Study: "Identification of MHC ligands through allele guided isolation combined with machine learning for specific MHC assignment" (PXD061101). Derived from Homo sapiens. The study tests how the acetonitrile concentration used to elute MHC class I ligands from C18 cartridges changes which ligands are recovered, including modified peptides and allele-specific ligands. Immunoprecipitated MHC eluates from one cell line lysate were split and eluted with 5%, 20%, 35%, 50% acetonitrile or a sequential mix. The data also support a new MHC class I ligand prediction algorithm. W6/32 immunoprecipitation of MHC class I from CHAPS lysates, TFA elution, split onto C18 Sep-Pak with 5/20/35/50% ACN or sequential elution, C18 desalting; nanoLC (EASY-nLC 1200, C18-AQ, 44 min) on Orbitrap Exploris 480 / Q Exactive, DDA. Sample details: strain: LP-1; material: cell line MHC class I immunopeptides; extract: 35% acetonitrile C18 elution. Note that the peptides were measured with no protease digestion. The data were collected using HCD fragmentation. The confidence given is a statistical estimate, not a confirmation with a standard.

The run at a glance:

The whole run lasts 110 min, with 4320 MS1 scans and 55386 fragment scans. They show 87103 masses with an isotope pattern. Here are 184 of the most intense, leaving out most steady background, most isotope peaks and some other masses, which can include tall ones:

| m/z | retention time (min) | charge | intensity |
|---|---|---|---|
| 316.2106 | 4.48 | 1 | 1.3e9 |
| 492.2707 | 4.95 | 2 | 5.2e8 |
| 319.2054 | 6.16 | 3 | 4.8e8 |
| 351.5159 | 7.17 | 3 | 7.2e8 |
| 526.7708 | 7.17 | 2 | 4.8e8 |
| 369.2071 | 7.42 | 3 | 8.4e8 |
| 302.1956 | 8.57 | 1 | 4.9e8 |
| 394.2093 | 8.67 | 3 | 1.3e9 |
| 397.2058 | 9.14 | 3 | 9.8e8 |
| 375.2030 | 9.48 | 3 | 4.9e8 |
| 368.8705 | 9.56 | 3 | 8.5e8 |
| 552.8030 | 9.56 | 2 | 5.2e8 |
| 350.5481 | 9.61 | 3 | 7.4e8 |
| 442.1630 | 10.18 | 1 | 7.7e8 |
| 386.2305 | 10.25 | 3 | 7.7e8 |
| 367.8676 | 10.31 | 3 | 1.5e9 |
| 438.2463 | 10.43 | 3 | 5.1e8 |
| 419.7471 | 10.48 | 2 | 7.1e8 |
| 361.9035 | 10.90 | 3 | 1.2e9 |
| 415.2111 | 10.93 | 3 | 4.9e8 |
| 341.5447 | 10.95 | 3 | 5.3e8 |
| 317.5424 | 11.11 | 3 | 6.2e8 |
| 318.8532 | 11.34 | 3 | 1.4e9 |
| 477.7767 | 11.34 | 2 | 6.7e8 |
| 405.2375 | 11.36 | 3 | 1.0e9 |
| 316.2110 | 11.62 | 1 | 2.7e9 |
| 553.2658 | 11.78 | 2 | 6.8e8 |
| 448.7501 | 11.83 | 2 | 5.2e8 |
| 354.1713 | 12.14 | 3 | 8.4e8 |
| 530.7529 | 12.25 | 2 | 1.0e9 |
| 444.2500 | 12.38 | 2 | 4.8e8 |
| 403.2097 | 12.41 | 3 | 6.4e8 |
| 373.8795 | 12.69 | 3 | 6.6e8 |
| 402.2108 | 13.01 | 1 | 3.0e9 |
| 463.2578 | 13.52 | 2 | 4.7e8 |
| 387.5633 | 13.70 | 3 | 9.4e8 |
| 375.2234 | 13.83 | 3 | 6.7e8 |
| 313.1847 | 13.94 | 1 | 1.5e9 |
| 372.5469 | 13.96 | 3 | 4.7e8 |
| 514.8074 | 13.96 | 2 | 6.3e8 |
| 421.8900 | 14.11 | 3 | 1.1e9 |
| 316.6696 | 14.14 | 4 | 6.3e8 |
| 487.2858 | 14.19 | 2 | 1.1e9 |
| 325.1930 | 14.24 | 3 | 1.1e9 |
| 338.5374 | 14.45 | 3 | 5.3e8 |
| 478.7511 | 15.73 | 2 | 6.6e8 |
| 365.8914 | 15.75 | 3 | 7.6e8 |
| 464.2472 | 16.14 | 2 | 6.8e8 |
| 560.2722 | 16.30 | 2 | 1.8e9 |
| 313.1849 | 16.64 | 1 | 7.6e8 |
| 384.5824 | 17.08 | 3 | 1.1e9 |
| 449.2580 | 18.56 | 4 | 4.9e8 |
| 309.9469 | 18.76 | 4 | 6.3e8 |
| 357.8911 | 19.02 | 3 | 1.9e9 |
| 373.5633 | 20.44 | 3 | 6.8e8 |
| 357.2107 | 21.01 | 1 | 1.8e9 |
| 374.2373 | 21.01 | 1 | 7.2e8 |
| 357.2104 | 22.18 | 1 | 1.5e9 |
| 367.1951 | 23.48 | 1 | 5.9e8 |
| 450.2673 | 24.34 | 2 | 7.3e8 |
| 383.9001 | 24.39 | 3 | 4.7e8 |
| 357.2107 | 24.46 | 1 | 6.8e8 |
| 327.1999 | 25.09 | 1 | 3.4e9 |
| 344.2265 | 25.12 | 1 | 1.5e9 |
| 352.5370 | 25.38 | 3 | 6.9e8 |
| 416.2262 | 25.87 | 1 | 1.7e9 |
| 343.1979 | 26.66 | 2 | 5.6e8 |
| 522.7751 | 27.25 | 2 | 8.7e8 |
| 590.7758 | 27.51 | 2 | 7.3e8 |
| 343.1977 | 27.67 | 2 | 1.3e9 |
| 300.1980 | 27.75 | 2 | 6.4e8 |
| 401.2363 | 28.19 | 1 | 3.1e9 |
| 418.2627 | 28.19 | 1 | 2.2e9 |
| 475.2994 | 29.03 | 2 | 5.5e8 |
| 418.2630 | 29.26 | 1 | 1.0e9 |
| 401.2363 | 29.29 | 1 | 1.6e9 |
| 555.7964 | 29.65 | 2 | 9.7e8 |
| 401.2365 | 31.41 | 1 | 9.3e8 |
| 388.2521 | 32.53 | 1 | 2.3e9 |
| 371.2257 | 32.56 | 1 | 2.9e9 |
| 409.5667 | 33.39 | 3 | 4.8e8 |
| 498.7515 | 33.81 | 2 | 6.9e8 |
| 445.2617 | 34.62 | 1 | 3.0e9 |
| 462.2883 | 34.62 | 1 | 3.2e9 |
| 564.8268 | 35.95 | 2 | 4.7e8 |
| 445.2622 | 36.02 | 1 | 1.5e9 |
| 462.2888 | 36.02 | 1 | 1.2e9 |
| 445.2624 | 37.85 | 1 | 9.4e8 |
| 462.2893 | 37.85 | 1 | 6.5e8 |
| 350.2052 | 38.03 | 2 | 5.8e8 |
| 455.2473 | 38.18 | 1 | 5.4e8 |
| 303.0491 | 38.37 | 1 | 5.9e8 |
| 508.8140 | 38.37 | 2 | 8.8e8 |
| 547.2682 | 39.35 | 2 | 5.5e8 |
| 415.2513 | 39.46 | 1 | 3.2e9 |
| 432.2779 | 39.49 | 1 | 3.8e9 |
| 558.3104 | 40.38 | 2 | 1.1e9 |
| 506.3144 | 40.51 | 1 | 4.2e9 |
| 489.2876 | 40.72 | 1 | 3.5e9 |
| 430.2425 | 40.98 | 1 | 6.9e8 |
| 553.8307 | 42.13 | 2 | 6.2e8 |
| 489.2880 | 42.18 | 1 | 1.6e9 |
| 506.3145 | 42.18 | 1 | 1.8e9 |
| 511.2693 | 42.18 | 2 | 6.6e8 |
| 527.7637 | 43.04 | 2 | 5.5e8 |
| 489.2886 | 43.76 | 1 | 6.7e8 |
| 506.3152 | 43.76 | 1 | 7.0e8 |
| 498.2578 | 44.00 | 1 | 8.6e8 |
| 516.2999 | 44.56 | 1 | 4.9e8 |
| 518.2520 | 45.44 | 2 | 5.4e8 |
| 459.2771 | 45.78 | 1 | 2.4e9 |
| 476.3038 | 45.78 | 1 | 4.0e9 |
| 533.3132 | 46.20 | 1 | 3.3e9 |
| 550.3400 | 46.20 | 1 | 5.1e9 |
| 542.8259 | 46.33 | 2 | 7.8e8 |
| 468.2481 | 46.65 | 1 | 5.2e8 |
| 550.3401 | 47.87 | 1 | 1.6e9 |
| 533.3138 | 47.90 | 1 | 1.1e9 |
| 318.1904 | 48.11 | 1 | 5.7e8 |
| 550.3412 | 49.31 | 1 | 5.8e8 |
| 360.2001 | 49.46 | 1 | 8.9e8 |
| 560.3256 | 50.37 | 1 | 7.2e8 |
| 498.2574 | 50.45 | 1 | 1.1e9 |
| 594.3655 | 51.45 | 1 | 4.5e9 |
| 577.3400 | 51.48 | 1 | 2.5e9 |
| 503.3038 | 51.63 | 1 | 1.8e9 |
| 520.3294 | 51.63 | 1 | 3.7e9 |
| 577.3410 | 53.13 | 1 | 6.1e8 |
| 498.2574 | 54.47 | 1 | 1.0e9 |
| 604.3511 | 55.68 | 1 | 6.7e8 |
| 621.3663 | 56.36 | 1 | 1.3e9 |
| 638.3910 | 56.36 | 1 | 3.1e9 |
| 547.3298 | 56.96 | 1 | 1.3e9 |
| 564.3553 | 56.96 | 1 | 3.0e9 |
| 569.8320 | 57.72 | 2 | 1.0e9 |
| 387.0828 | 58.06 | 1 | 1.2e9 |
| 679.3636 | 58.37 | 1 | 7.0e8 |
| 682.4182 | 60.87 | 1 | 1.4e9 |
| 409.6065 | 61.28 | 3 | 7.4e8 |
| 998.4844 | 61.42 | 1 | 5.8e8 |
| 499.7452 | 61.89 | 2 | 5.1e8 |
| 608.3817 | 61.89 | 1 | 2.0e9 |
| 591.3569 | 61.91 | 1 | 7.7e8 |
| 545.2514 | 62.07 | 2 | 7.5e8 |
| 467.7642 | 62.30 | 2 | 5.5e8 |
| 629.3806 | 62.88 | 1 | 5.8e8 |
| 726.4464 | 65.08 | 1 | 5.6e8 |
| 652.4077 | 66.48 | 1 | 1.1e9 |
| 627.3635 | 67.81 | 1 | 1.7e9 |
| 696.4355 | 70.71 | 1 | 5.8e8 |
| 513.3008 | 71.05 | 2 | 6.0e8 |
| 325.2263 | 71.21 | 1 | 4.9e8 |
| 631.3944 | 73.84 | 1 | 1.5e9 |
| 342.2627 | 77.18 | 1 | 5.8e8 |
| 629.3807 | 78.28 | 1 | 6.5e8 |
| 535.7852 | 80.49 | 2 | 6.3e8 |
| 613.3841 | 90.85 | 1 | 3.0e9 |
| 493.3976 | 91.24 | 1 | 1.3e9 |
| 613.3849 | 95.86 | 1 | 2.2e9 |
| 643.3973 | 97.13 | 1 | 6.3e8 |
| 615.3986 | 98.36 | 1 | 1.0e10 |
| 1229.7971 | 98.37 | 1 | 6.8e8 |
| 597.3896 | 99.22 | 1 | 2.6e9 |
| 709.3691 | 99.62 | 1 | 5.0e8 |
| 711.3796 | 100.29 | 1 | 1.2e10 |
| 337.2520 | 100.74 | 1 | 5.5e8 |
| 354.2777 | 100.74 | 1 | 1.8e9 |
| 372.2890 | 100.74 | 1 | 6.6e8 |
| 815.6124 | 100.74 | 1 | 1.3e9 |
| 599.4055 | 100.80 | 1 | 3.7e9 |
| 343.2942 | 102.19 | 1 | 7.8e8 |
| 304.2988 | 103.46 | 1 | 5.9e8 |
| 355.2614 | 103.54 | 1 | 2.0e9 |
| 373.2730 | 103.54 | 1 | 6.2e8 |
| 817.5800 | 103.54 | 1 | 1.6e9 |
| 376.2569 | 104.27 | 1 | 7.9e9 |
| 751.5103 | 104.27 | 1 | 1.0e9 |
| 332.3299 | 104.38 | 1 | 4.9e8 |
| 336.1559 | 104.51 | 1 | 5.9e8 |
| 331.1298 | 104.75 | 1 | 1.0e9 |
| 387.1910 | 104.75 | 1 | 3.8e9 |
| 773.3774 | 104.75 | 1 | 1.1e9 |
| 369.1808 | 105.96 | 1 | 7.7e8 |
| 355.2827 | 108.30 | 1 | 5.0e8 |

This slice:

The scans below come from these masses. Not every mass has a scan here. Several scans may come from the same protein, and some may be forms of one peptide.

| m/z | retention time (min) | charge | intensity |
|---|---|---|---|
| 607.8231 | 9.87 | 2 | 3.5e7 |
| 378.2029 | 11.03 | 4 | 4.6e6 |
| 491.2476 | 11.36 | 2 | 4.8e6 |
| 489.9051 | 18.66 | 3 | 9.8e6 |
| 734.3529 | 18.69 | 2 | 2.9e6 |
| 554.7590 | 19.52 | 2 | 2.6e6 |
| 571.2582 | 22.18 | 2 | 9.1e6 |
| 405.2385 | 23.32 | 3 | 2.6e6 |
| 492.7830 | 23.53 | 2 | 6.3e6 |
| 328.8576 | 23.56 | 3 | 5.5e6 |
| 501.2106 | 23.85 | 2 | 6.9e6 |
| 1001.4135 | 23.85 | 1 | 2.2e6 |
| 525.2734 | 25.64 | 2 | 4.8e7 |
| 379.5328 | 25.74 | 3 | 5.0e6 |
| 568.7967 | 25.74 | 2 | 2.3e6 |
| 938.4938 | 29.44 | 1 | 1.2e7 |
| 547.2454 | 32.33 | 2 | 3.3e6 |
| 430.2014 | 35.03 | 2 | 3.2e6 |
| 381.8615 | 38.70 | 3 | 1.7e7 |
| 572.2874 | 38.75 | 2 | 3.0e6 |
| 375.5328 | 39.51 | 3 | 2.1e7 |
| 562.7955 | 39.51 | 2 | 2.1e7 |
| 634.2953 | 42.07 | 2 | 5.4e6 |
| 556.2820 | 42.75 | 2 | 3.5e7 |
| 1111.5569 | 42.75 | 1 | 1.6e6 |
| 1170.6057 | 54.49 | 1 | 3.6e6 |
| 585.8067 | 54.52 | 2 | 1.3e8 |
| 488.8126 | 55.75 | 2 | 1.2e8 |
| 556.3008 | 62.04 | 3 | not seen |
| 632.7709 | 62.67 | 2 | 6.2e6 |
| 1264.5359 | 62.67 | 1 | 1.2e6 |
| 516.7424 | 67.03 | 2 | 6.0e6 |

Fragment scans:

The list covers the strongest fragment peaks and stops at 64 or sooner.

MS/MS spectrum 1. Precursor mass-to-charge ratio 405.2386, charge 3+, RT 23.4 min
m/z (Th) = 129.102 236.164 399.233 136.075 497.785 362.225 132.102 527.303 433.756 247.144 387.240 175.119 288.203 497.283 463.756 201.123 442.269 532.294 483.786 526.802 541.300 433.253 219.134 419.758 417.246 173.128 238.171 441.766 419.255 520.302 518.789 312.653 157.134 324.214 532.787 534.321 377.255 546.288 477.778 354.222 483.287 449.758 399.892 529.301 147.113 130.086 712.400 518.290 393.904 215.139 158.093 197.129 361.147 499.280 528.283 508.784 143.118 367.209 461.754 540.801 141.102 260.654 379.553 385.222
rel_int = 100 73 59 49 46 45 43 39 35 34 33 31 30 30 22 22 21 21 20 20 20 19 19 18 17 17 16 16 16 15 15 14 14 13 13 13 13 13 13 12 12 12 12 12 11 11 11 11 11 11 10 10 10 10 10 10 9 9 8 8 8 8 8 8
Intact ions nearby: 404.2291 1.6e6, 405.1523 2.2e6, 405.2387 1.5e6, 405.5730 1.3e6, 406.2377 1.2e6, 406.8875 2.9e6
Annotation:
* 158.093 = y1-NH3
* 175.119 = y1
* 215.139 = a2
* 288.203 = y2
* 399.233 = b3
* 417.246 = y3
* 463.756 = b7^2
* 477.778 = y7-NH3^2
* 520.302 = b8^2
* 528.283 = y4-H2O
* 546.288 = y4
Plausible peptides:
* LERLREEIR, probability 55%
* ELRRLEELR, probability 25%
* AAQRKLEELR, probability 5%
Different peptides fit this precursor.

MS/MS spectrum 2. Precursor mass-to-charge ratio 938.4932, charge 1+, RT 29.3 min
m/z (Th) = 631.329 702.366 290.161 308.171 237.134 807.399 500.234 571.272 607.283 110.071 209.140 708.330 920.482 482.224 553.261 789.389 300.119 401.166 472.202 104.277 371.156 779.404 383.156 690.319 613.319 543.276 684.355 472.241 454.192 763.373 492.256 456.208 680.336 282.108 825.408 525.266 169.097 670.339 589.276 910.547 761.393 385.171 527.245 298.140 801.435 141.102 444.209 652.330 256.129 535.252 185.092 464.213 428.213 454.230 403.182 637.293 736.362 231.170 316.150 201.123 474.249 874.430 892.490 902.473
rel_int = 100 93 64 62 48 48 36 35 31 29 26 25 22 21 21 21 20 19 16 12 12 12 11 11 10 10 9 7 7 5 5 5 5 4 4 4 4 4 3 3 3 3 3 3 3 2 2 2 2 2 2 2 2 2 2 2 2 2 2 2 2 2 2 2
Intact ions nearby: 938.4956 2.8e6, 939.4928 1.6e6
Annotation:
* 110.071 = immonium H
* 141.102 = internal AP-CO
* 169.097 = internal AP
* 185.092 = internal PS
* 201.123 = internal TV
* 209.140 = a2
* 231.170 = y2
* 237.134 = b2
* 256.129 = internal APS
* 282.108 = internal PSD-H2O
* 298.140 = internal DTV-H2O
* 300.119 = internal PSD
* 308.171 = b3
* 316.150 = internal DTV
* 371.156 = internal APSD
* 401.166 = internal PSDT
* 403.182 = internal SDTV
* 474.249 = b5-H2O
* 492.256 = b5
* 500.234 = internal PSDTV
* 589.276 = b6-H2O
* 607.283 = b6
* 613.319 = y6-H2O
* 631.329 = y6
* 680.336 = a7
* 684.355 = y7-H2O
* 690.319 = b7-H2O
* 702.366 = y7
* 708.330 = b7
* 779.404 = a8
* 789.389 = b8-H2O
* 801.435 = y8
* 807.399 = b8
* 920.482 = p-H2O
Plausible peptides:
* HVAPSDTVL, probability 99%

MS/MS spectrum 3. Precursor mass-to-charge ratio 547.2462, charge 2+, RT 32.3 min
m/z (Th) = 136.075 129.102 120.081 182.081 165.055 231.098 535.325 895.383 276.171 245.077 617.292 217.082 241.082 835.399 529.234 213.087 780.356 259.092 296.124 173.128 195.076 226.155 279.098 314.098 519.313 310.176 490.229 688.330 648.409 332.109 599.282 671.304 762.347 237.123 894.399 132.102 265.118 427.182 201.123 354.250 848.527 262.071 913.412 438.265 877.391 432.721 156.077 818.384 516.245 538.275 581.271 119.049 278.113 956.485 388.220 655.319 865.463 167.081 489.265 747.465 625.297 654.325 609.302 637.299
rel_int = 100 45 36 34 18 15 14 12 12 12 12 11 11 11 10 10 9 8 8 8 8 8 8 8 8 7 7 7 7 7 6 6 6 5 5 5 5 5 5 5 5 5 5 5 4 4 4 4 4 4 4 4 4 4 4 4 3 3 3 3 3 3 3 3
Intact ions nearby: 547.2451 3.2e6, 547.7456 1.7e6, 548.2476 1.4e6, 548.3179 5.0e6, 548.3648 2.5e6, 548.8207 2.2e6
Annotation:
* 120.081 = immonium F
* 136.075 = immonium Y
* 182.081 = y1
* 231.098 = a2
* 237.123 = internal TY-CO
* 241.082 = b2-H2O
* 259.092 = b2
* 265.118 = internal TY
* 276.171 = internal FK
* 278.113 = y2-H2O
* 279.098 = y2-NH3
* 296.124 = y2
* 516.245 = b4-H2O
* 617.292 = b5-H2O
* 671.304 = y5-NH3
* 688.330 = y5
* 780.356 = b6-H2O
* 835.399 = y6
* 894.399 = b7-H2O
* 895.383 = b7-NH3
Plausible peptides:
* EEFKTYNY, probability 99%

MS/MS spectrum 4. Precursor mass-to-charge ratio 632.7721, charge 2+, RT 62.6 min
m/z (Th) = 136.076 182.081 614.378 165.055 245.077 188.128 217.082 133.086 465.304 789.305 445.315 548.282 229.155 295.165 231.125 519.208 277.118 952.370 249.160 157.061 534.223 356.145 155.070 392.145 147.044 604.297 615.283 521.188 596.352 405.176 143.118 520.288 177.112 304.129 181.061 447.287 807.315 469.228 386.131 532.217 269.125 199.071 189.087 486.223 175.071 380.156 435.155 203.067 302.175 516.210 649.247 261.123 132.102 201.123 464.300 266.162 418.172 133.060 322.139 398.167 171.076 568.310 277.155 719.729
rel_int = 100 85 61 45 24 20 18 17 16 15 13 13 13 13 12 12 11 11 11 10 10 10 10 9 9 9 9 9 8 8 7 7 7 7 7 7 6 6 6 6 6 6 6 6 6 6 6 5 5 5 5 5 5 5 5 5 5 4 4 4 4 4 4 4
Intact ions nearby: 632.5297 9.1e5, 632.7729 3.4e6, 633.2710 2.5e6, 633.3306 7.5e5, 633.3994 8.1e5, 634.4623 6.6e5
Annotation:
* 136.076 = immonium Y
* 182.081 = y1
* 217.082 = a2
* 245.077 = b2
* 277.155 = y2-H2O
* 295.165 = y2
* 304.129 = internal GTY-H2O
* 322.139 = internal GTY
* 392.145 = b3
* 405.176 = internal FEQ
* 521.188 = b4
* 534.223 = internal EFEQ
* 649.247 = b5
* 789.305 = b7-H2O
* 807.315 = b7
* 952.370 = b8-H2O
Plausible peptides:
* DEFEQGTYIY, probability 99%

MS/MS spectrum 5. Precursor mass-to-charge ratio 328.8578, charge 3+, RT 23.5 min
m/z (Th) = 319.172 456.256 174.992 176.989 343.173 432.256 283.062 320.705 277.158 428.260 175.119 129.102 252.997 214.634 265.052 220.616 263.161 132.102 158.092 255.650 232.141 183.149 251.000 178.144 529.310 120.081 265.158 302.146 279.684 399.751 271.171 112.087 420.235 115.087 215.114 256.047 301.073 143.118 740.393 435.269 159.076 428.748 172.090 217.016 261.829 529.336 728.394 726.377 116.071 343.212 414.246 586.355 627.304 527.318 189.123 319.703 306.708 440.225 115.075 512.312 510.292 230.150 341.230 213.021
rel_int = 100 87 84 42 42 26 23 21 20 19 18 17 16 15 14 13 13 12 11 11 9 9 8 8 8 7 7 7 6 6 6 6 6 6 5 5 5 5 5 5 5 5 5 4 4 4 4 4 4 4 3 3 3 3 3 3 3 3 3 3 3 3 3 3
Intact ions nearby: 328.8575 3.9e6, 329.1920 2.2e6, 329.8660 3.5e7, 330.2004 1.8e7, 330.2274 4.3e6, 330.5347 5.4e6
Annotation:
* 112.087 = immonium R-NH3
* 158.092 = y1-NH3
* 159.076 = a2
* 172.090 = b3^2
* 175.119 = y1
* 215.114 = y2-NH3
* 232.141 = y2
* 265.158 = y5^2
* 277.158 = b5^2
* 302.146 = y3-NH3
* 319.172 = y3
* 341.230 = internal ARI
* 343.173 = b3
* 399.751 = y7^2
* 414.246 = y4-H2O
* 428.260 = a4
* 432.256 = y4
* 435.269 = y8^2
* 456.256 = b4
* 529.310 = y5
Plausible peptides:
* DARIPLSGR, probability 99%

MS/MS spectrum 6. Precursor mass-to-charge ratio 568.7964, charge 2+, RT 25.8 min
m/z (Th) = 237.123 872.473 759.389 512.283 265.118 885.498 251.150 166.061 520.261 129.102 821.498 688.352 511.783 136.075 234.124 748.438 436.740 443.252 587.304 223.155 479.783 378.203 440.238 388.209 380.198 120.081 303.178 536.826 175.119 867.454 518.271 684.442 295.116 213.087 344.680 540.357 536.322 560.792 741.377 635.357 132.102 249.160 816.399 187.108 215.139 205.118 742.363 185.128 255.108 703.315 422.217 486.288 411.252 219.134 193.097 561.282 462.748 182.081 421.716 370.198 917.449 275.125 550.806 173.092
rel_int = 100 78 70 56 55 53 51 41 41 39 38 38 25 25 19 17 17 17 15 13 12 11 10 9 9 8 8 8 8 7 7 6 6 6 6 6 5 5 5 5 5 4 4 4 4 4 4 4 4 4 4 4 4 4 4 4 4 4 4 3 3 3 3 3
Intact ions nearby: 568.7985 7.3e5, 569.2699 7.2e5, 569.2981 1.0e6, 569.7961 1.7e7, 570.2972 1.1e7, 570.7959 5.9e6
Annotation:
* 120.081 = immonium F
* 136.075 = immonium Y
* 173.092 = internal AT
* 175.119 = y1
* 185.128 = internal LA
* 237.123 = a2
* 265.118 = b2
* 303.178 = y2
* 344.680 = y5^2
* 378.203 = b3
* 380.198 = y6^2
* 436.740 = y7^2
* 440.238 = y3
* 518.271 = y8^2
* 587.304 = y4
* 688.352 = y5
* 741.377 = y6-H2O
* 742.363 = y6-NH3
* 759.389 = y6
* 816.399 = b7-H2O
* 872.473 = y7
Plausible peptides:
* TYLATFHQR, probability 99%

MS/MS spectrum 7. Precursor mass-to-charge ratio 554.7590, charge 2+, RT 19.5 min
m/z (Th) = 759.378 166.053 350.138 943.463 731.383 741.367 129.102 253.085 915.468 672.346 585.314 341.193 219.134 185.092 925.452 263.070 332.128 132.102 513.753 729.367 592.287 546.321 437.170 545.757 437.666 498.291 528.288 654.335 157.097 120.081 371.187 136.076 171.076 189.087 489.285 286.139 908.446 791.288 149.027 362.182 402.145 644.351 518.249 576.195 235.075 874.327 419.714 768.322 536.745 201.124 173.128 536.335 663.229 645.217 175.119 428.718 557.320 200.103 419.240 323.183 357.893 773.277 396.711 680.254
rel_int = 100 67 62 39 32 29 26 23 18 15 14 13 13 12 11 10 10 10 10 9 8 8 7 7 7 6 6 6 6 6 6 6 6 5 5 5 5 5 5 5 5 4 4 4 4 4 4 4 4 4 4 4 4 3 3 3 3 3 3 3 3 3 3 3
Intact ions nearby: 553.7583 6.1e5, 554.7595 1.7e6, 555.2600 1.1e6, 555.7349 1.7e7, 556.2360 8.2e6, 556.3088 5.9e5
Annotation:
* 120.081 = immonium F
* 157.097 = a2
* 166.053 = y1
* 185.092 = b2
* 189.087 = y2-CH4SO
* 235.075 = y2-H2O
* 253.085 = y2
* 286.139 = y3-CH4SO
* 323.183 = b3-H2O
* 332.128 = y3-H2O
* 341.193 = b3
* 350.138 = y3
* 371.187 = b7-H2O^2
* 419.714 = b8-H2O^2
* 428.718 = b8^2
* 437.170 = y4
* 545.757 = p-H2O^2
* 557.320 = a5
* 585.314 = b5
* 644.351 = a6
* 654.335 = b6-H2O
* 672.346 = b6
* 731.383 = a7
* 741.367 = b7-H2O
* 759.378 = b7
* 768.322 = y7
* 915.468 = a9
* 925.452 = b9-H2O
* 943.463 = b9
Plausible peptides:
* SPRPFSSPSM(+15.99), probability 99%

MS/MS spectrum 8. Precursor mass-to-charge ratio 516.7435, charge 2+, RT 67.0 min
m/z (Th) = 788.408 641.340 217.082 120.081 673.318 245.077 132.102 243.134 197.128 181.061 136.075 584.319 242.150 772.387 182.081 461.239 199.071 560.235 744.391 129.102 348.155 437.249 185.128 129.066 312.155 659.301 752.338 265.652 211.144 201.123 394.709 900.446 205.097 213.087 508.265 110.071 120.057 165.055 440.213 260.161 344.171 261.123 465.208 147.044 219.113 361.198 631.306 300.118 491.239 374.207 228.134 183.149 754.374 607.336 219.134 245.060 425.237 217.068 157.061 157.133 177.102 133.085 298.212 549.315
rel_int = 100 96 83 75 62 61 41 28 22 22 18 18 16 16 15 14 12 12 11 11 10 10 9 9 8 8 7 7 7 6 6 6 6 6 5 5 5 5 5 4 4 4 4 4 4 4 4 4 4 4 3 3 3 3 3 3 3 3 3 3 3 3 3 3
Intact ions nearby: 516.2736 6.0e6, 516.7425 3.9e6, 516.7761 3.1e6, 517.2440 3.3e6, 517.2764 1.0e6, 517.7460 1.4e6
Annotation:
* 120.081 = immonium F
* 136.075 = immonium Y
* 177.102 = internal FG-CO
* 182.081 = y1
* 205.097 = internal FG
* 217.082 = a2
* 245.077 = b2
* 361.198 = internal GFR
* 394.709 = y6^2
* 437.249 = y3
* 508.265 = internal FGFR
* 584.319 = y4
* 641.340 = y5
* 752.338 = b6
* 788.408 = y6
Plausible peptides:
* DEFGFRVY, probability 99%

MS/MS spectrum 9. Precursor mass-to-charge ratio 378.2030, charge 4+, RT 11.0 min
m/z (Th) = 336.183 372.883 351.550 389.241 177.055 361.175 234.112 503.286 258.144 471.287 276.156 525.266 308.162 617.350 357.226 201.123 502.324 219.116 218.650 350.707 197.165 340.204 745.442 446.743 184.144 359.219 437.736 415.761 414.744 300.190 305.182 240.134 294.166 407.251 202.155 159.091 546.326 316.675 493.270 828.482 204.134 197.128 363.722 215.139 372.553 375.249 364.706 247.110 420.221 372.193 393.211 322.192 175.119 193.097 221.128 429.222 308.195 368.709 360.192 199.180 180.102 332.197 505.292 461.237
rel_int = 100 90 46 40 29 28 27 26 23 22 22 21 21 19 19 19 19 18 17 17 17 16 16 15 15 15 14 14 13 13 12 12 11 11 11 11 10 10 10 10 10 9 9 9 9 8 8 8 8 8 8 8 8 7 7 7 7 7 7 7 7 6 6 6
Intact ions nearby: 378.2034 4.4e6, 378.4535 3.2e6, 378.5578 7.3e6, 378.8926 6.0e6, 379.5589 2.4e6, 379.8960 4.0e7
Annotation:
* 159.091 = immonium W
* 204.134 = y2
* 305.182 = y3
* 336.183 = b6^2
* 420.221 = y7^2
* 429.222 = b7^2
* 493.270 = b8^2
* 525.266 = y5
Plausible peptides:
* RVRSGDWKGYTGK, probability 90%

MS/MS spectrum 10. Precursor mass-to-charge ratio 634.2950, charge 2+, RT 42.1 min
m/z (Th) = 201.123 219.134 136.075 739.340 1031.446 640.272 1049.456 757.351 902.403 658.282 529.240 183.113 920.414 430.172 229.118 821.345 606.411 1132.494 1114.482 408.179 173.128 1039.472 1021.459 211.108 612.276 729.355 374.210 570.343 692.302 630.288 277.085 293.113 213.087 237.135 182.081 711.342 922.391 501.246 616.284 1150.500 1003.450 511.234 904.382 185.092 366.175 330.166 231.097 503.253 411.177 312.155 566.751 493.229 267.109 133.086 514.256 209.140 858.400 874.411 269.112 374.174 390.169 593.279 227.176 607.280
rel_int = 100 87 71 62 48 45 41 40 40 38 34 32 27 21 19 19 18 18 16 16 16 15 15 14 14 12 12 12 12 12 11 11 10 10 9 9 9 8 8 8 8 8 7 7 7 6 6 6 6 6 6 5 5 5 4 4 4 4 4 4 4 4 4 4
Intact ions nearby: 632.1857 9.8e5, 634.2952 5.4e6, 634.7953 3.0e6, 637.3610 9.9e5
Annotation:
* 136.075 = immonium Y
* 201.123 = a2
* 209.140 = internal HV-CO
* 211.108 = b2-H2O
* 213.087 = internal ET-H2O
* 219.134 = y2
* 229.118 = b2
* 231.097 = internal ET
* 237.135 = internal HV
* 267.109 = internal EH
* 293.113 = internal YE
* 330.166 = y3-H2O
* 366.175 = internal EHV
* 374.174 = b3-H2O
* 430.172 = internal YEH
* 493.229 = y4-H2O
* 529.240 = internal VYEH
* 566.751 = b9-H2O^2
* 630.288 = a5
* 640.272 = b5-H2O
* 658.282 = b5
* 729.355 = y6-H2O
* 739.340 = b6-H2O
* 757.351 = b6
* 858.400 = y7-H2O
* 902.403 = b7-H2O
* 920.414 = b7
* 1021.459 = y8-H2O
* 1031.446 = b8-H2O
* 1039.472 = y8
* 1049.456 = b8
* 1132.494 = b9-H2O
* 1150.500 = b9
Plausible peptides:
* EVYEHVYETV, probability 99%

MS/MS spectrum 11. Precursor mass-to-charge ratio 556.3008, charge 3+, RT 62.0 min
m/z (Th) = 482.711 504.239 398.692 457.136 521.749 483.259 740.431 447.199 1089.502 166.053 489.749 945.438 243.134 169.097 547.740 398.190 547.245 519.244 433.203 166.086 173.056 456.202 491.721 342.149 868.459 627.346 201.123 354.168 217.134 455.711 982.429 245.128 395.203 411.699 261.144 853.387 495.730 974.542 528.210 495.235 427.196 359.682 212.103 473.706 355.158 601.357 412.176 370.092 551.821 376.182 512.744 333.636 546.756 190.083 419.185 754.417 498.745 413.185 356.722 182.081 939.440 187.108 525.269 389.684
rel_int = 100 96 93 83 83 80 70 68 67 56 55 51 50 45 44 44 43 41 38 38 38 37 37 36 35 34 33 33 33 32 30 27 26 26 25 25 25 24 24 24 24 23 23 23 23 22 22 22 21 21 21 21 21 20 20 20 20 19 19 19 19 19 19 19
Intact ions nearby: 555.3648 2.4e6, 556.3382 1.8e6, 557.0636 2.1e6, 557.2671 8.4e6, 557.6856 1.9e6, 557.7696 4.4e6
Annotation:
* 173.056 = y2-NH3
* 190.083 = y2
* 201.123 = a2
* 551.821 = b9^2
* 601.357 = b10^2
* 627.346 = b5
* 740.431 = b6
* 974.542 = b8
Plausible peptides:
* DLERLLPHKVFEGN, probability 90%

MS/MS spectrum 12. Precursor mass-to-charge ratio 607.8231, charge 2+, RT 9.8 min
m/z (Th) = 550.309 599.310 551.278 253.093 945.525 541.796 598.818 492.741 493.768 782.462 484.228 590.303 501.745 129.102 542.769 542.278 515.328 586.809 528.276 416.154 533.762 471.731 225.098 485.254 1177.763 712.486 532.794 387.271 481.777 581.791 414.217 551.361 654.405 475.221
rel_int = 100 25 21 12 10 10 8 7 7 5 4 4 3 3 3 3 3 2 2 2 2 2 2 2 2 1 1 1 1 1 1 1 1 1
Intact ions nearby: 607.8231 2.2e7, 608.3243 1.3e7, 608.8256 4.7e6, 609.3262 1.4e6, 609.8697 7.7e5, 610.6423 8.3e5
Annotation: nothing assigned
Plausible peptides: not identified

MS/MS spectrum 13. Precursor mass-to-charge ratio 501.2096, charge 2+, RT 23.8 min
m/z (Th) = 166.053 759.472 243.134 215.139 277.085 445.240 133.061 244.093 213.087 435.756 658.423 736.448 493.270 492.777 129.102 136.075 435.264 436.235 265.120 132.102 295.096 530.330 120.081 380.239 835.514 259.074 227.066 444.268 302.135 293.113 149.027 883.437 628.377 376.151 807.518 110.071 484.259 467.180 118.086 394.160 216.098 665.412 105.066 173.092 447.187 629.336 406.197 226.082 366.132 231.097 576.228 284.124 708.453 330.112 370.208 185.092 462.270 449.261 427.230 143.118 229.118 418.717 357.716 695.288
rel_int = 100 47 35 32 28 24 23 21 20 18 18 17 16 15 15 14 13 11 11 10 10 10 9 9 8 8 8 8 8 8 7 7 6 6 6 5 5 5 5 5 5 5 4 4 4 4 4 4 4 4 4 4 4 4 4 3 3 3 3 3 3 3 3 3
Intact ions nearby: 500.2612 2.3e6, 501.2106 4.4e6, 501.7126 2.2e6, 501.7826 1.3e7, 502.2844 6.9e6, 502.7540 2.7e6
Annotation:
* 136.075 = immonium Y
* 166.053 = y1
* 215.139 = a2
* 231.097 = y2-CH4SO
* 243.134 = b2
* 277.085 = y2-H2O
* 295.096 = y2
* 302.135 = y3-CH4SO
* 366.132 = y3
* 376.151 = internal YET-H2O
* 394.160 = internal YET
* 406.197 = b3
* 467.180 = y4
* 695.288 = y6-CH4SO
Plausible peptides:
* LEYETAEM(+15.99), probability 99%

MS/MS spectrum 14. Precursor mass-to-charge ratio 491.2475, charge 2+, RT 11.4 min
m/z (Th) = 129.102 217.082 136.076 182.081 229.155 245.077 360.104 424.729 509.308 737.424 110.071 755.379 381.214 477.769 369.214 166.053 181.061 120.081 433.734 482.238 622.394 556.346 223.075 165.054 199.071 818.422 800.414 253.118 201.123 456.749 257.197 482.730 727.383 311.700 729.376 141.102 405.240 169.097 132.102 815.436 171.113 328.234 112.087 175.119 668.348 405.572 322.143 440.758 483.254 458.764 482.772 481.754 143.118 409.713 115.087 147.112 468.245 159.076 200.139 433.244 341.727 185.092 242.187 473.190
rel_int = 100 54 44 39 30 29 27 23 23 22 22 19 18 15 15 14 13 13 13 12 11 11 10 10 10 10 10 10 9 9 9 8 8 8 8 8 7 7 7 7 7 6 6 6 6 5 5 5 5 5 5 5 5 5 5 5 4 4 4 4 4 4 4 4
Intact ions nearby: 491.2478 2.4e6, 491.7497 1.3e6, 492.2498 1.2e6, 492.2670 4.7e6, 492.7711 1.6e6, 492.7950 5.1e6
Annotation:
* 136.076 = immonium Y
* 182.081 = y1
* 200.139 = internal KA
* 217.082 = a2
* 242.187 = internal LK
* 245.077 = b2
* 253.118 = y2
* 257.197 = internal KK
* 311.700 = y5^2
* 328.234 = internal KKA
* 360.104 = b3
* 369.214 = y6^2
* 381.214 = y3
* 424.729 = y7-H2O^2
* 433.734 = y7^2
* 473.190 = b4
* 482.238 = p-H2O^2
* 482.730 = p-NH3^2
* 509.308 = y4
* 622.394 = y5
* 729.376 = b6
* 737.424 = y6
* 800.414 = b7
Plausible peptides:
* DEDLKKAY, probability 85%
* DEDIKKAY, probability 15%
The I/L forms fit the peaks equally well.

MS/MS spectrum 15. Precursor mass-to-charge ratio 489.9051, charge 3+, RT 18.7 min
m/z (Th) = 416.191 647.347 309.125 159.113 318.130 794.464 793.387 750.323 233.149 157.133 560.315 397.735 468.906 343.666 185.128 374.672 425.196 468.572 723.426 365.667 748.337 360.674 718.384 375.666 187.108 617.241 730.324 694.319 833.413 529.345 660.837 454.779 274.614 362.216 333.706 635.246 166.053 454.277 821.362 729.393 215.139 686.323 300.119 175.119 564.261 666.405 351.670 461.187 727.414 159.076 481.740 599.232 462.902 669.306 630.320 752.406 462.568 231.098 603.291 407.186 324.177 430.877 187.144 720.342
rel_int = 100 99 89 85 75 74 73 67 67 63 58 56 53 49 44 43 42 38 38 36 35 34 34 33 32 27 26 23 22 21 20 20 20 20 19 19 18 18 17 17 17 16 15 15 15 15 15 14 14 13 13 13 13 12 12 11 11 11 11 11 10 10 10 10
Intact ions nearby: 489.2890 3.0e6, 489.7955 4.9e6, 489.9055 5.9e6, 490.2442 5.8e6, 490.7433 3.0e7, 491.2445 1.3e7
Annotation:
* 215.139 = y2-H2O
* 233.149 = y2
* 324.177 = y6^2
* 375.666 = b6^2
* 468.572 = p-CH4SO^3
* 468.906 = p-CH4SO^3 iso1
* 560.315 = y5
* 564.261 = b4
* 603.291 = internal PRYAD
* 630.320 = y6-NH3
* 647.347 = y6
* 660.837 = y12^2
* 686.323 = b6-CH4SO
* 718.384 = y7
* 750.323 = b6
* 821.362 = b7
* 833.413 = y8
Plausible peptides:
* M(+15.99)PRYADASGRNTL, probability 99%

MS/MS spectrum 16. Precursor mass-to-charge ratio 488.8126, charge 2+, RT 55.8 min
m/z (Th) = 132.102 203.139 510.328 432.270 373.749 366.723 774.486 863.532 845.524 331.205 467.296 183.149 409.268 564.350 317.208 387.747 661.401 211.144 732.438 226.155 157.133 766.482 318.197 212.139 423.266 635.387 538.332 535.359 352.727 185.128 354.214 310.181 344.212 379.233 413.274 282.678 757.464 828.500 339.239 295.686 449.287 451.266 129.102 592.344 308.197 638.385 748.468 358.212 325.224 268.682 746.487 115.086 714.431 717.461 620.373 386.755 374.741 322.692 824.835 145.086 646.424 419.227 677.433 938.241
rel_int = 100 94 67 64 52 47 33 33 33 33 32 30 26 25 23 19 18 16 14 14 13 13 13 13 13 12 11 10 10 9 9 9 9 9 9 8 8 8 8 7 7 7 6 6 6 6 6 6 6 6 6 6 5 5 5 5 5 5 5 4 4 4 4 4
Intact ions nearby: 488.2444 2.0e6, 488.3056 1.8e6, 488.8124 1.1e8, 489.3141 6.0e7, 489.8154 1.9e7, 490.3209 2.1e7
Annotation:
* 132.102 = y1
* 183.149 = a2
* 185.128 = y2-H2O
* 203.139 = y2
* 211.144 = b2
* 226.155 = internal PK
* 282.678 = b5^2
* 308.197 = internal PPL
* 322.692 = b6-NH3^2
* 331.205 = b6^2
* 339.239 = b3
* 354.214 = internal PKQ
* 379.233 = b7-NH3^2
* 387.747 = b7^2
* 413.274 = y4
* 423.266 = b8^2
* 432.270 = y8^2
* 449.287 = b4-H2O
* 451.266 = internal PKQP
* 467.296 = b4
* 510.328 = y5
* 564.350 = b5
* 638.385 = y6
* 661.401 = b6
* 746.487 = a7
* 757.464 = b7-NH3
* 766.482 = y7
* 774.486 = b7
* 828.500 = b8-NH3
* 845.524 = b8
* 863.532 = y8
Plausible peptides:
* LPKQPPLAL, probability 99%

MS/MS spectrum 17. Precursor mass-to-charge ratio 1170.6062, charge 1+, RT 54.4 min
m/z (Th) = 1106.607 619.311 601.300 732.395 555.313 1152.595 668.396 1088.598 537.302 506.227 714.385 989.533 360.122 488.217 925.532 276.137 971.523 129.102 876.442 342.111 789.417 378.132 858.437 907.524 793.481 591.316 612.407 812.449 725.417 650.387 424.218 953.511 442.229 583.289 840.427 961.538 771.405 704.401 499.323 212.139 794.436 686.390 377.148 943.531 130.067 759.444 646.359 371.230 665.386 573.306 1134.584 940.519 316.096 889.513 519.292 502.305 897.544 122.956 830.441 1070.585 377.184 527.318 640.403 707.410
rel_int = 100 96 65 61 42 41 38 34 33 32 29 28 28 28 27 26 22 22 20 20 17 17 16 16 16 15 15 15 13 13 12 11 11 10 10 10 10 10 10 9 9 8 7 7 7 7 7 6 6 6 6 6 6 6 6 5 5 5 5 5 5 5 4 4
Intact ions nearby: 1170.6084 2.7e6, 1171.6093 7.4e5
Annotation:
* 276.137 = internal M(+15.99)K
* 371.230 = internal ILGS
* 377.184 = internal TM(+15.99)K
* 378.132 = b3
* 442.229 = b4-CH4SO
* 502.305 = internal M(+15.99)KIL
* 506.227 = b4
* 555.313 = b5-CH4SO
* 591.316 = a5
* 601.300 = b5-H2O
* 619.311 = b5
* 665.386 = y6
* 668.396 = b6-CH4SO
* 704.401 = a6
* 714.385 = b6-H2O
* 725.417 = b7-CH4SO
* 732.395 = b6
* 771.405 = b7-H2O
* 789.417 = b7
* 793.481 = y7
* 812.449 = b8-CH4SO
* 858.437 = b8-H2O
* 876.442 = b8
* 925.532 = b9-CH4SO
* 940.519 = y8
* 961.538 = a9
* 971.523 = b9-H2O
* 989.533 = b9
* 1106.607 = p-CH4SO
* 1152.595 = p-H2O
Plausible peptides:
* ETM(+15.99)KILGSLY, probability 99%

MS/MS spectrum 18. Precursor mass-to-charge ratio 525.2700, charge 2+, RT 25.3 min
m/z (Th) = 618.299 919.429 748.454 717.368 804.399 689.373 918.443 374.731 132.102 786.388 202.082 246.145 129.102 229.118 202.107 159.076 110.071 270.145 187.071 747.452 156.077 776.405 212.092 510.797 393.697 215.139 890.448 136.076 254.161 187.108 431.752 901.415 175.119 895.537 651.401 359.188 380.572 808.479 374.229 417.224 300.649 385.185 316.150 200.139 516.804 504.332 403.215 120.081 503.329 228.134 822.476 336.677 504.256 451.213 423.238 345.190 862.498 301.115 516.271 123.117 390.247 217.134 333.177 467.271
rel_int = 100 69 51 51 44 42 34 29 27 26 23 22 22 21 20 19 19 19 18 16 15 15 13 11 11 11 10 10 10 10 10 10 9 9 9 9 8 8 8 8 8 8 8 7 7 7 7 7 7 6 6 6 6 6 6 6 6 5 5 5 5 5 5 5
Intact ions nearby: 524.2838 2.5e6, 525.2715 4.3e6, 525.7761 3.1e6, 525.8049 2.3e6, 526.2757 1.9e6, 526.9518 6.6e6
Annotation:
* 132.102 = y1
* 136.076 = immonium Y
* 187.108 = internal VS
* 202.082 = internal SN
* 228.134 = y2-H2O
* 229.118 = y2-NH3
* 246.145 = y2
* 254.161 = b2
* 300.649 = b5-H2O^2
* 316.150 = y3-NH3
* 333.177 = y3
* 359.188 = b6^2
* 393.697 = b7-H2O^2
* 417.224 = b3
* 451.213 = b8-NH3^2
* 504.256 = b4
* 516.271 = p-H2O^2
* 618.299 = b5
* 689.373 = a6
* 717.368 = b6
* 776.405 = a7
* 786.388 = b7-H2O
* 804.399 = b7
* 890.448 = a8
* 901.415 = b8-NH3
* 918.443 = b8
Plausible peptides:
* RPYSNVSNL, probability 99%

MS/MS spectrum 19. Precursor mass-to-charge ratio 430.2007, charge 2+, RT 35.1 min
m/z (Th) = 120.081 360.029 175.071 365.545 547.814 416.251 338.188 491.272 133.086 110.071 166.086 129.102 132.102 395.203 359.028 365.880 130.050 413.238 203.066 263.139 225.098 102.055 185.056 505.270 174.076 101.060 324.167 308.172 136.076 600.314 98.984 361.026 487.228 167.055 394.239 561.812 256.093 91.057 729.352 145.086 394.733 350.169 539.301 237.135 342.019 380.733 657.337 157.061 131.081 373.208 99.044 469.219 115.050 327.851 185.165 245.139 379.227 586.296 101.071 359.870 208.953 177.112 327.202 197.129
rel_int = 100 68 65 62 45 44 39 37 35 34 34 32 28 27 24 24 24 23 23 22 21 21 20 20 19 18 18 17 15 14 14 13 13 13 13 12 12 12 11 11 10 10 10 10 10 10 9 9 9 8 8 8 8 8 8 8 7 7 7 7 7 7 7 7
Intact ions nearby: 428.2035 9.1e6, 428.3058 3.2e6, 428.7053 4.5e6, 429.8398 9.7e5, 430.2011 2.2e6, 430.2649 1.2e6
Annotation:
* 110.071 = immonium H
* 120.081 = immonium F
* 166.086 = y1
* 175.071 = a2
* 185.056 = b2-H2O
* 203.066 = b2
* 256.093 = b3-H2O
* 263.139 = y2
* 308.172 = internal AVH
* 324.167 = internal VHS
* 350.169 = y3
* 395.203 = internal SAVH
* 469.219 = y4-H2O
* 487.228 = y4
* 586.296 = y5
* 657.337 = y6
Plausible peptides:
* DSAVHSPF, probability 99%

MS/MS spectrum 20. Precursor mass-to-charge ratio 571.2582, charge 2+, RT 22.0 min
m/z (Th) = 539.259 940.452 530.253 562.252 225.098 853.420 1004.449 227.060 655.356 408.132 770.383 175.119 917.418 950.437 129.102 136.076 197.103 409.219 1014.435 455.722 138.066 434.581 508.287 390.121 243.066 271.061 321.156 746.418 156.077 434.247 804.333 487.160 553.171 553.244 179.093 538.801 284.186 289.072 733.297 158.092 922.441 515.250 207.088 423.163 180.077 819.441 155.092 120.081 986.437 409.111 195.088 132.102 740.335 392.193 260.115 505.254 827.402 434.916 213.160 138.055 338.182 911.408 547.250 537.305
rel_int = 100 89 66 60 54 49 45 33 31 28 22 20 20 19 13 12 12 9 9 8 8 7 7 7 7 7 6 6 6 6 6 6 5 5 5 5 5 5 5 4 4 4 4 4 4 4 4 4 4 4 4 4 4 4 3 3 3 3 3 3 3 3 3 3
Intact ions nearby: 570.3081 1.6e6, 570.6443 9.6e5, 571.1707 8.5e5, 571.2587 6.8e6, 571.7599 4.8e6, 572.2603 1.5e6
Annotation:
* 120.081 = immonium F
* 136.076 = immonium Y
* 158.092 = y1-NH3
* 175.119 = y1
* 197.103 = a2
* 207.088 = b2-H2O
* 225.098 = b2
* 321.156 = y2-NH3
* 338.182 = y2
* 392.193 = y3-NH3
* 409.219 = y3
* 423.163 = b4-CH4SO
* 487.160 = b4
* 508.287 = y4
* 539.259 = p-CH4SO^2
* 562.252 = p-H2O^2
* 655.356 = y5
* 733.297 = b6
* 740.335 = b7-CH4SO
* 770.383 = y6
* 804.333 = b7
* 853.420 = y7-CH4SO
* 917.418 = y7
* 940.452 = y8-CH4SO
* 986.437 = y8-H2O
* 1004.449 = y8
Plausible peptides:
* HSM(+15.99)DFVAYR, probability 99%

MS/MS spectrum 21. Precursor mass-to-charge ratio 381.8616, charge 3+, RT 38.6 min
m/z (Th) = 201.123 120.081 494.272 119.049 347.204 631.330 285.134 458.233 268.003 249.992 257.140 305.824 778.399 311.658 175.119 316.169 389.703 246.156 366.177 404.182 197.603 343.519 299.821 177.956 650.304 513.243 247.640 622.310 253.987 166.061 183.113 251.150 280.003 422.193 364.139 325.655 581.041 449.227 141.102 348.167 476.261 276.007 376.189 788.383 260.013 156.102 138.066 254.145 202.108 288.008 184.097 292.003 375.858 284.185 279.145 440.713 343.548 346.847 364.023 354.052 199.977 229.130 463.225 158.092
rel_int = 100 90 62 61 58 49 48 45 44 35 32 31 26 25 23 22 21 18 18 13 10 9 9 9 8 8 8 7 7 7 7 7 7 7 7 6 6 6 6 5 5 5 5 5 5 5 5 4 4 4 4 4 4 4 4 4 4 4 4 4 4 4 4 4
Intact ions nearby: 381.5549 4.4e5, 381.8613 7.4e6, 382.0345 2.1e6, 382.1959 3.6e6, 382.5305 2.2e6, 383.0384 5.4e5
Annotation:
* 120.081 = immonium F
* 158.092 = y1-NH3
* 175.119 = y1
* 201.123 = a2
* 229.130 = y2-NH3
* 246.156 = y2
* 247.640 = y4^2
* 251.150 = internal LH
* 257.140 = internal HF-CO
* 285.134 = internal HF
* 305.824 = y7^3
* 316.169 = y5^2
* 325.655 = b5^2
* 343.519 = y8^3
* 347.204 = y3
* 348.167 = b3-H2O
* 366.177 = b3
* 375.858 = p-H2O^3
* 376.189 = p-NH3^3
* 389.703 = y6^2
* 422.193 = internal HFH
* 440.713 = b7-H2O^2
* 449.227 = y7-H2O^2
* 458.233 = y7^2
* 476.261 = y4-H2O
* 494.272 = y4
* 513.243 = b4
* 622.310 = a5
* 631.330 = y5
* 650.304 = b5
* 778.399 = y6
Plausible peptides:
* DLHFHFTAR, probability 99%

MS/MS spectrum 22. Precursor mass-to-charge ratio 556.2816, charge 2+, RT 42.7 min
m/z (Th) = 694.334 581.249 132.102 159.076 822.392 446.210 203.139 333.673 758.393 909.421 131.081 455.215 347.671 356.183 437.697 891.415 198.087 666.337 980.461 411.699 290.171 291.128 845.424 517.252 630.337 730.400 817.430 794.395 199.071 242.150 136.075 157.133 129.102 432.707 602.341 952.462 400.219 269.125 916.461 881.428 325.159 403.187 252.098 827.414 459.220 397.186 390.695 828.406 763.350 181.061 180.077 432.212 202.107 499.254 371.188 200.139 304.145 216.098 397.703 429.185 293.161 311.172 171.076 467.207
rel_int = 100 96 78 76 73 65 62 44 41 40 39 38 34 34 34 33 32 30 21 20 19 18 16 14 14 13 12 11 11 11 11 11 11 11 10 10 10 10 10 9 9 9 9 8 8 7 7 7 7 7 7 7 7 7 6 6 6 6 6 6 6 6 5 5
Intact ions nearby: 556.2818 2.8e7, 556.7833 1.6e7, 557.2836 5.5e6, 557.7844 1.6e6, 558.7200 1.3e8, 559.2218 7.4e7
Annotation:
* 131.081 = internal SA-CO
* 132.102 = y1
* 136.075 = immonium Y
* 159.076 = internal SA
* 198.087 = internal QS-H2O
* 203.139 = y2
* 216.098 = internal QS
* 242.150 = internal LQ
* 290.171 = y3
* 291.128 = b4^2
* 304.145 = b2
* 347.671 = b5^2
* 400.219 = y4-H2O
* 403.187 = b6-NH3^2
* 411.699 = b6^2
* 446.210 = b7-H2O^2
* 455.215 = b7^2
* 467.207 = b3
* 517.252 = b4-CH4SO
* 581.249 = b4
* 630.337 = b5-CH4SO
* 666.337 = a5
* 694.334 = b5
* 758.393 = b6-CH4SO
* 794.395 = a6
* 822.392 = b6
* 845.424 = b7-CH4SO
* 881.428 = a7
* 891.415 = b7-H2O
* 909.421 = b7
* 916.461 = b8-CH4SO
* 952.462 = a8
* 980.461 = b8
Plausible peptides:
* M(+15.99)RYNLQSAL, probability 99%

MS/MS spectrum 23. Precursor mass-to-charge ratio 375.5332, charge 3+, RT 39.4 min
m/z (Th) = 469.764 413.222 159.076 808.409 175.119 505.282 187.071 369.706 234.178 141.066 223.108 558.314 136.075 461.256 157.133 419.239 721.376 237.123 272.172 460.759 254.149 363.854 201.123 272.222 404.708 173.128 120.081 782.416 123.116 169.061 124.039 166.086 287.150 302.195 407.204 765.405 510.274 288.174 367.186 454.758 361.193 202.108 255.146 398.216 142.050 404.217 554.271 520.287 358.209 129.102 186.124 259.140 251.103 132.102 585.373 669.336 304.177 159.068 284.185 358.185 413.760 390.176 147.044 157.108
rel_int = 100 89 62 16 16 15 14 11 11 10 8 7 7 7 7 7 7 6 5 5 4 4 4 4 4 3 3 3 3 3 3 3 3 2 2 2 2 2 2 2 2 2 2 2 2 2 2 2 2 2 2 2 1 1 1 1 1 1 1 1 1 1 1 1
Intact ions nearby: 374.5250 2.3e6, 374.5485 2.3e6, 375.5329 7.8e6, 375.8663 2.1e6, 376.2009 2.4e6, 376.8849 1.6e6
Annotation:
* 120.081 = immonium F
* 136.075 = immonium Y
* 157.108 = y1-H2O
* 159.076 = a2
* 169.061 = b2-H2O
* 173.128 = internal IS-CO
* 175.119 = y1
* 187.071 = b2
* 201.123 = internal IS
* 223.108 = internal SY-CO
* 251.103 = internal SY
* 255.146 = y2-NH3
* 272.172 = y2
* 288.174 = y4^2
* 304.177 = internal RF
* 361.193 = y5-NH3^2
* 369.706 = y5^2
* 404.217 = y6-H2O^2
* 404.708 = y6-NH3^2
* 407.204 = internal SYR
* 413.222 = y6^2
* 419.239 = y3
* 460.759 = y7-H2O^2
* 469.764 = y7^2
* 505.282 = y8^2
* 520.287 = internal ISYR
* 554.271 = internal SYRF
* 558.314 = y4-NH3
* 721.376 = y5-NH3
* 808.409 = y6-NH3
Plausible peptides:
* DAISYRFPR, probability 99%

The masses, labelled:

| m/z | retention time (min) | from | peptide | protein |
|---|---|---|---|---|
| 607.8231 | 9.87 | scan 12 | unassigned | - |
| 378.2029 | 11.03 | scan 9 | RVRSGDWKGYTGK | GPI |
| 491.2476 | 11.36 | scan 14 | DEDLKKAY | DNAJB14 (or a close relative) |
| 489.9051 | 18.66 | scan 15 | M(+15.99)PRYADASGRNTL | SBF1 |
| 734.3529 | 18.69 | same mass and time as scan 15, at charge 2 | M(+15.99)PRYADASGRNTL | SBF1 |
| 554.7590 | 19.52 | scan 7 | SPRPFSSPSM(+15.99) | RANBP9 |
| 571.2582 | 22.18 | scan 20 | HSM(+15.99)DFVAYR | CYC1 |
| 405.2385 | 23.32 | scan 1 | LERLREEIR (uncertain) | - |
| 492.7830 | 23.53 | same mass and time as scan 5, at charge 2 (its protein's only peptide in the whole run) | DARIPLSGR | MTG1 (rests on one peptide) |
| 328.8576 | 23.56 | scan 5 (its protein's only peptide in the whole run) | DARIPLSGR | MTG1 (rests on one peptide) |
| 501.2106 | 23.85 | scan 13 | LEYETAEM(+15.99) | RAVER1 |
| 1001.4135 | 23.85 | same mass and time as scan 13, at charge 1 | LEYETAEM(+15.99) | RAVER1 |
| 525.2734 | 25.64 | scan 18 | RPYSNVSNL | SBF1 |
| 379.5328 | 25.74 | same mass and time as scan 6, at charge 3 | TYLATFHQR | EIF3B |
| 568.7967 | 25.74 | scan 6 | TYLATFHQR | EIF3B |
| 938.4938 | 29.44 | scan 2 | HVAPSDTVL | CTR9 |
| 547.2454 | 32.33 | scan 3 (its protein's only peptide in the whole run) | EEFKTYNY | CDK16 (rests on one peptide) |
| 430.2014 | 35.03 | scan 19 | DSAVHSPF | UBAP2L |
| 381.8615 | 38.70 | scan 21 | DLHFHFTAR | CNTNAP1 |
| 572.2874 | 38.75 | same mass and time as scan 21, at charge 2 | DLHFHFTAR | CNTNAP1 |
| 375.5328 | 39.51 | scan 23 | DAISYRFPR | CNTNAP1 |
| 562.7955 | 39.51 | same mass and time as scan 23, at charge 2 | DAISYRFPR | CNTNAP1 |
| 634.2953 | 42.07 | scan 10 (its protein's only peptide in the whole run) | EVYEHVYETV | LIN7C (rests on one peptide) |
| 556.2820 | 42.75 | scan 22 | M(+15.99)RYNLQSAL | CNTNAP1 |
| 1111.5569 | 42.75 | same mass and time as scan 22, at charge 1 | M(+15.99)RYNLQSAL | CNTNAP1 |
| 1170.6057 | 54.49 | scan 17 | ETM(+15.99)KILGSLY | CTR9 |
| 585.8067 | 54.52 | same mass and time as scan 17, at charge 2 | ETM(+15.99)KILGSLY | CTR9 |
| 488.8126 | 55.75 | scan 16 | LPKQPPLAL | RANBP9 |
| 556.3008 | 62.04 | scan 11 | DLERLLPHKVFEGN | GPI |
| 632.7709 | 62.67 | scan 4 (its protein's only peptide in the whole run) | DEFEQGTYIY | CNOT3 (rests on one peptide) |
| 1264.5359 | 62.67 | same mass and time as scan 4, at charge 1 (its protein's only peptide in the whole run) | DEFEQGTYIY | CNOT3 (rests on one peptide) |
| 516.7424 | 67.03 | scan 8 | DEFGFRVY | SGSM3 |

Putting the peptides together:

- Scans 2 and 17: 2 peptides of RNA polymerase-associated protein CTR9 homolog (CTR9, Q6PD62). These scans cover residues 376-385 and 745-753 of its 1173 residues.
- Scans 7 and 16: 2 peptides of Ran-binding protein 9 (RANBP9, Q96S59). These scans cover residues 477-486 and 691-699 of its 729 residues.
- Scans 9 and 11: 2 peptides of Glucose-6-phosphate isomerase (GPI, P06744). These scans cover residues 135-147 and 458-471 of its 558 residues.
- Scans 15 and 18: 2 peptides of Myotubularin-related protein 5 (SBF1, O95248). These scans cover residues 1253-1265 and 1582-1590 of its 1868 residues.
- Scans 21, 22 and 23: 3 peptides of Contactin-associated protein 1 (CNTNAP1, P78357). These scans cover residues 136-144, 181-189 and 1009-1017 of its 1384 residues.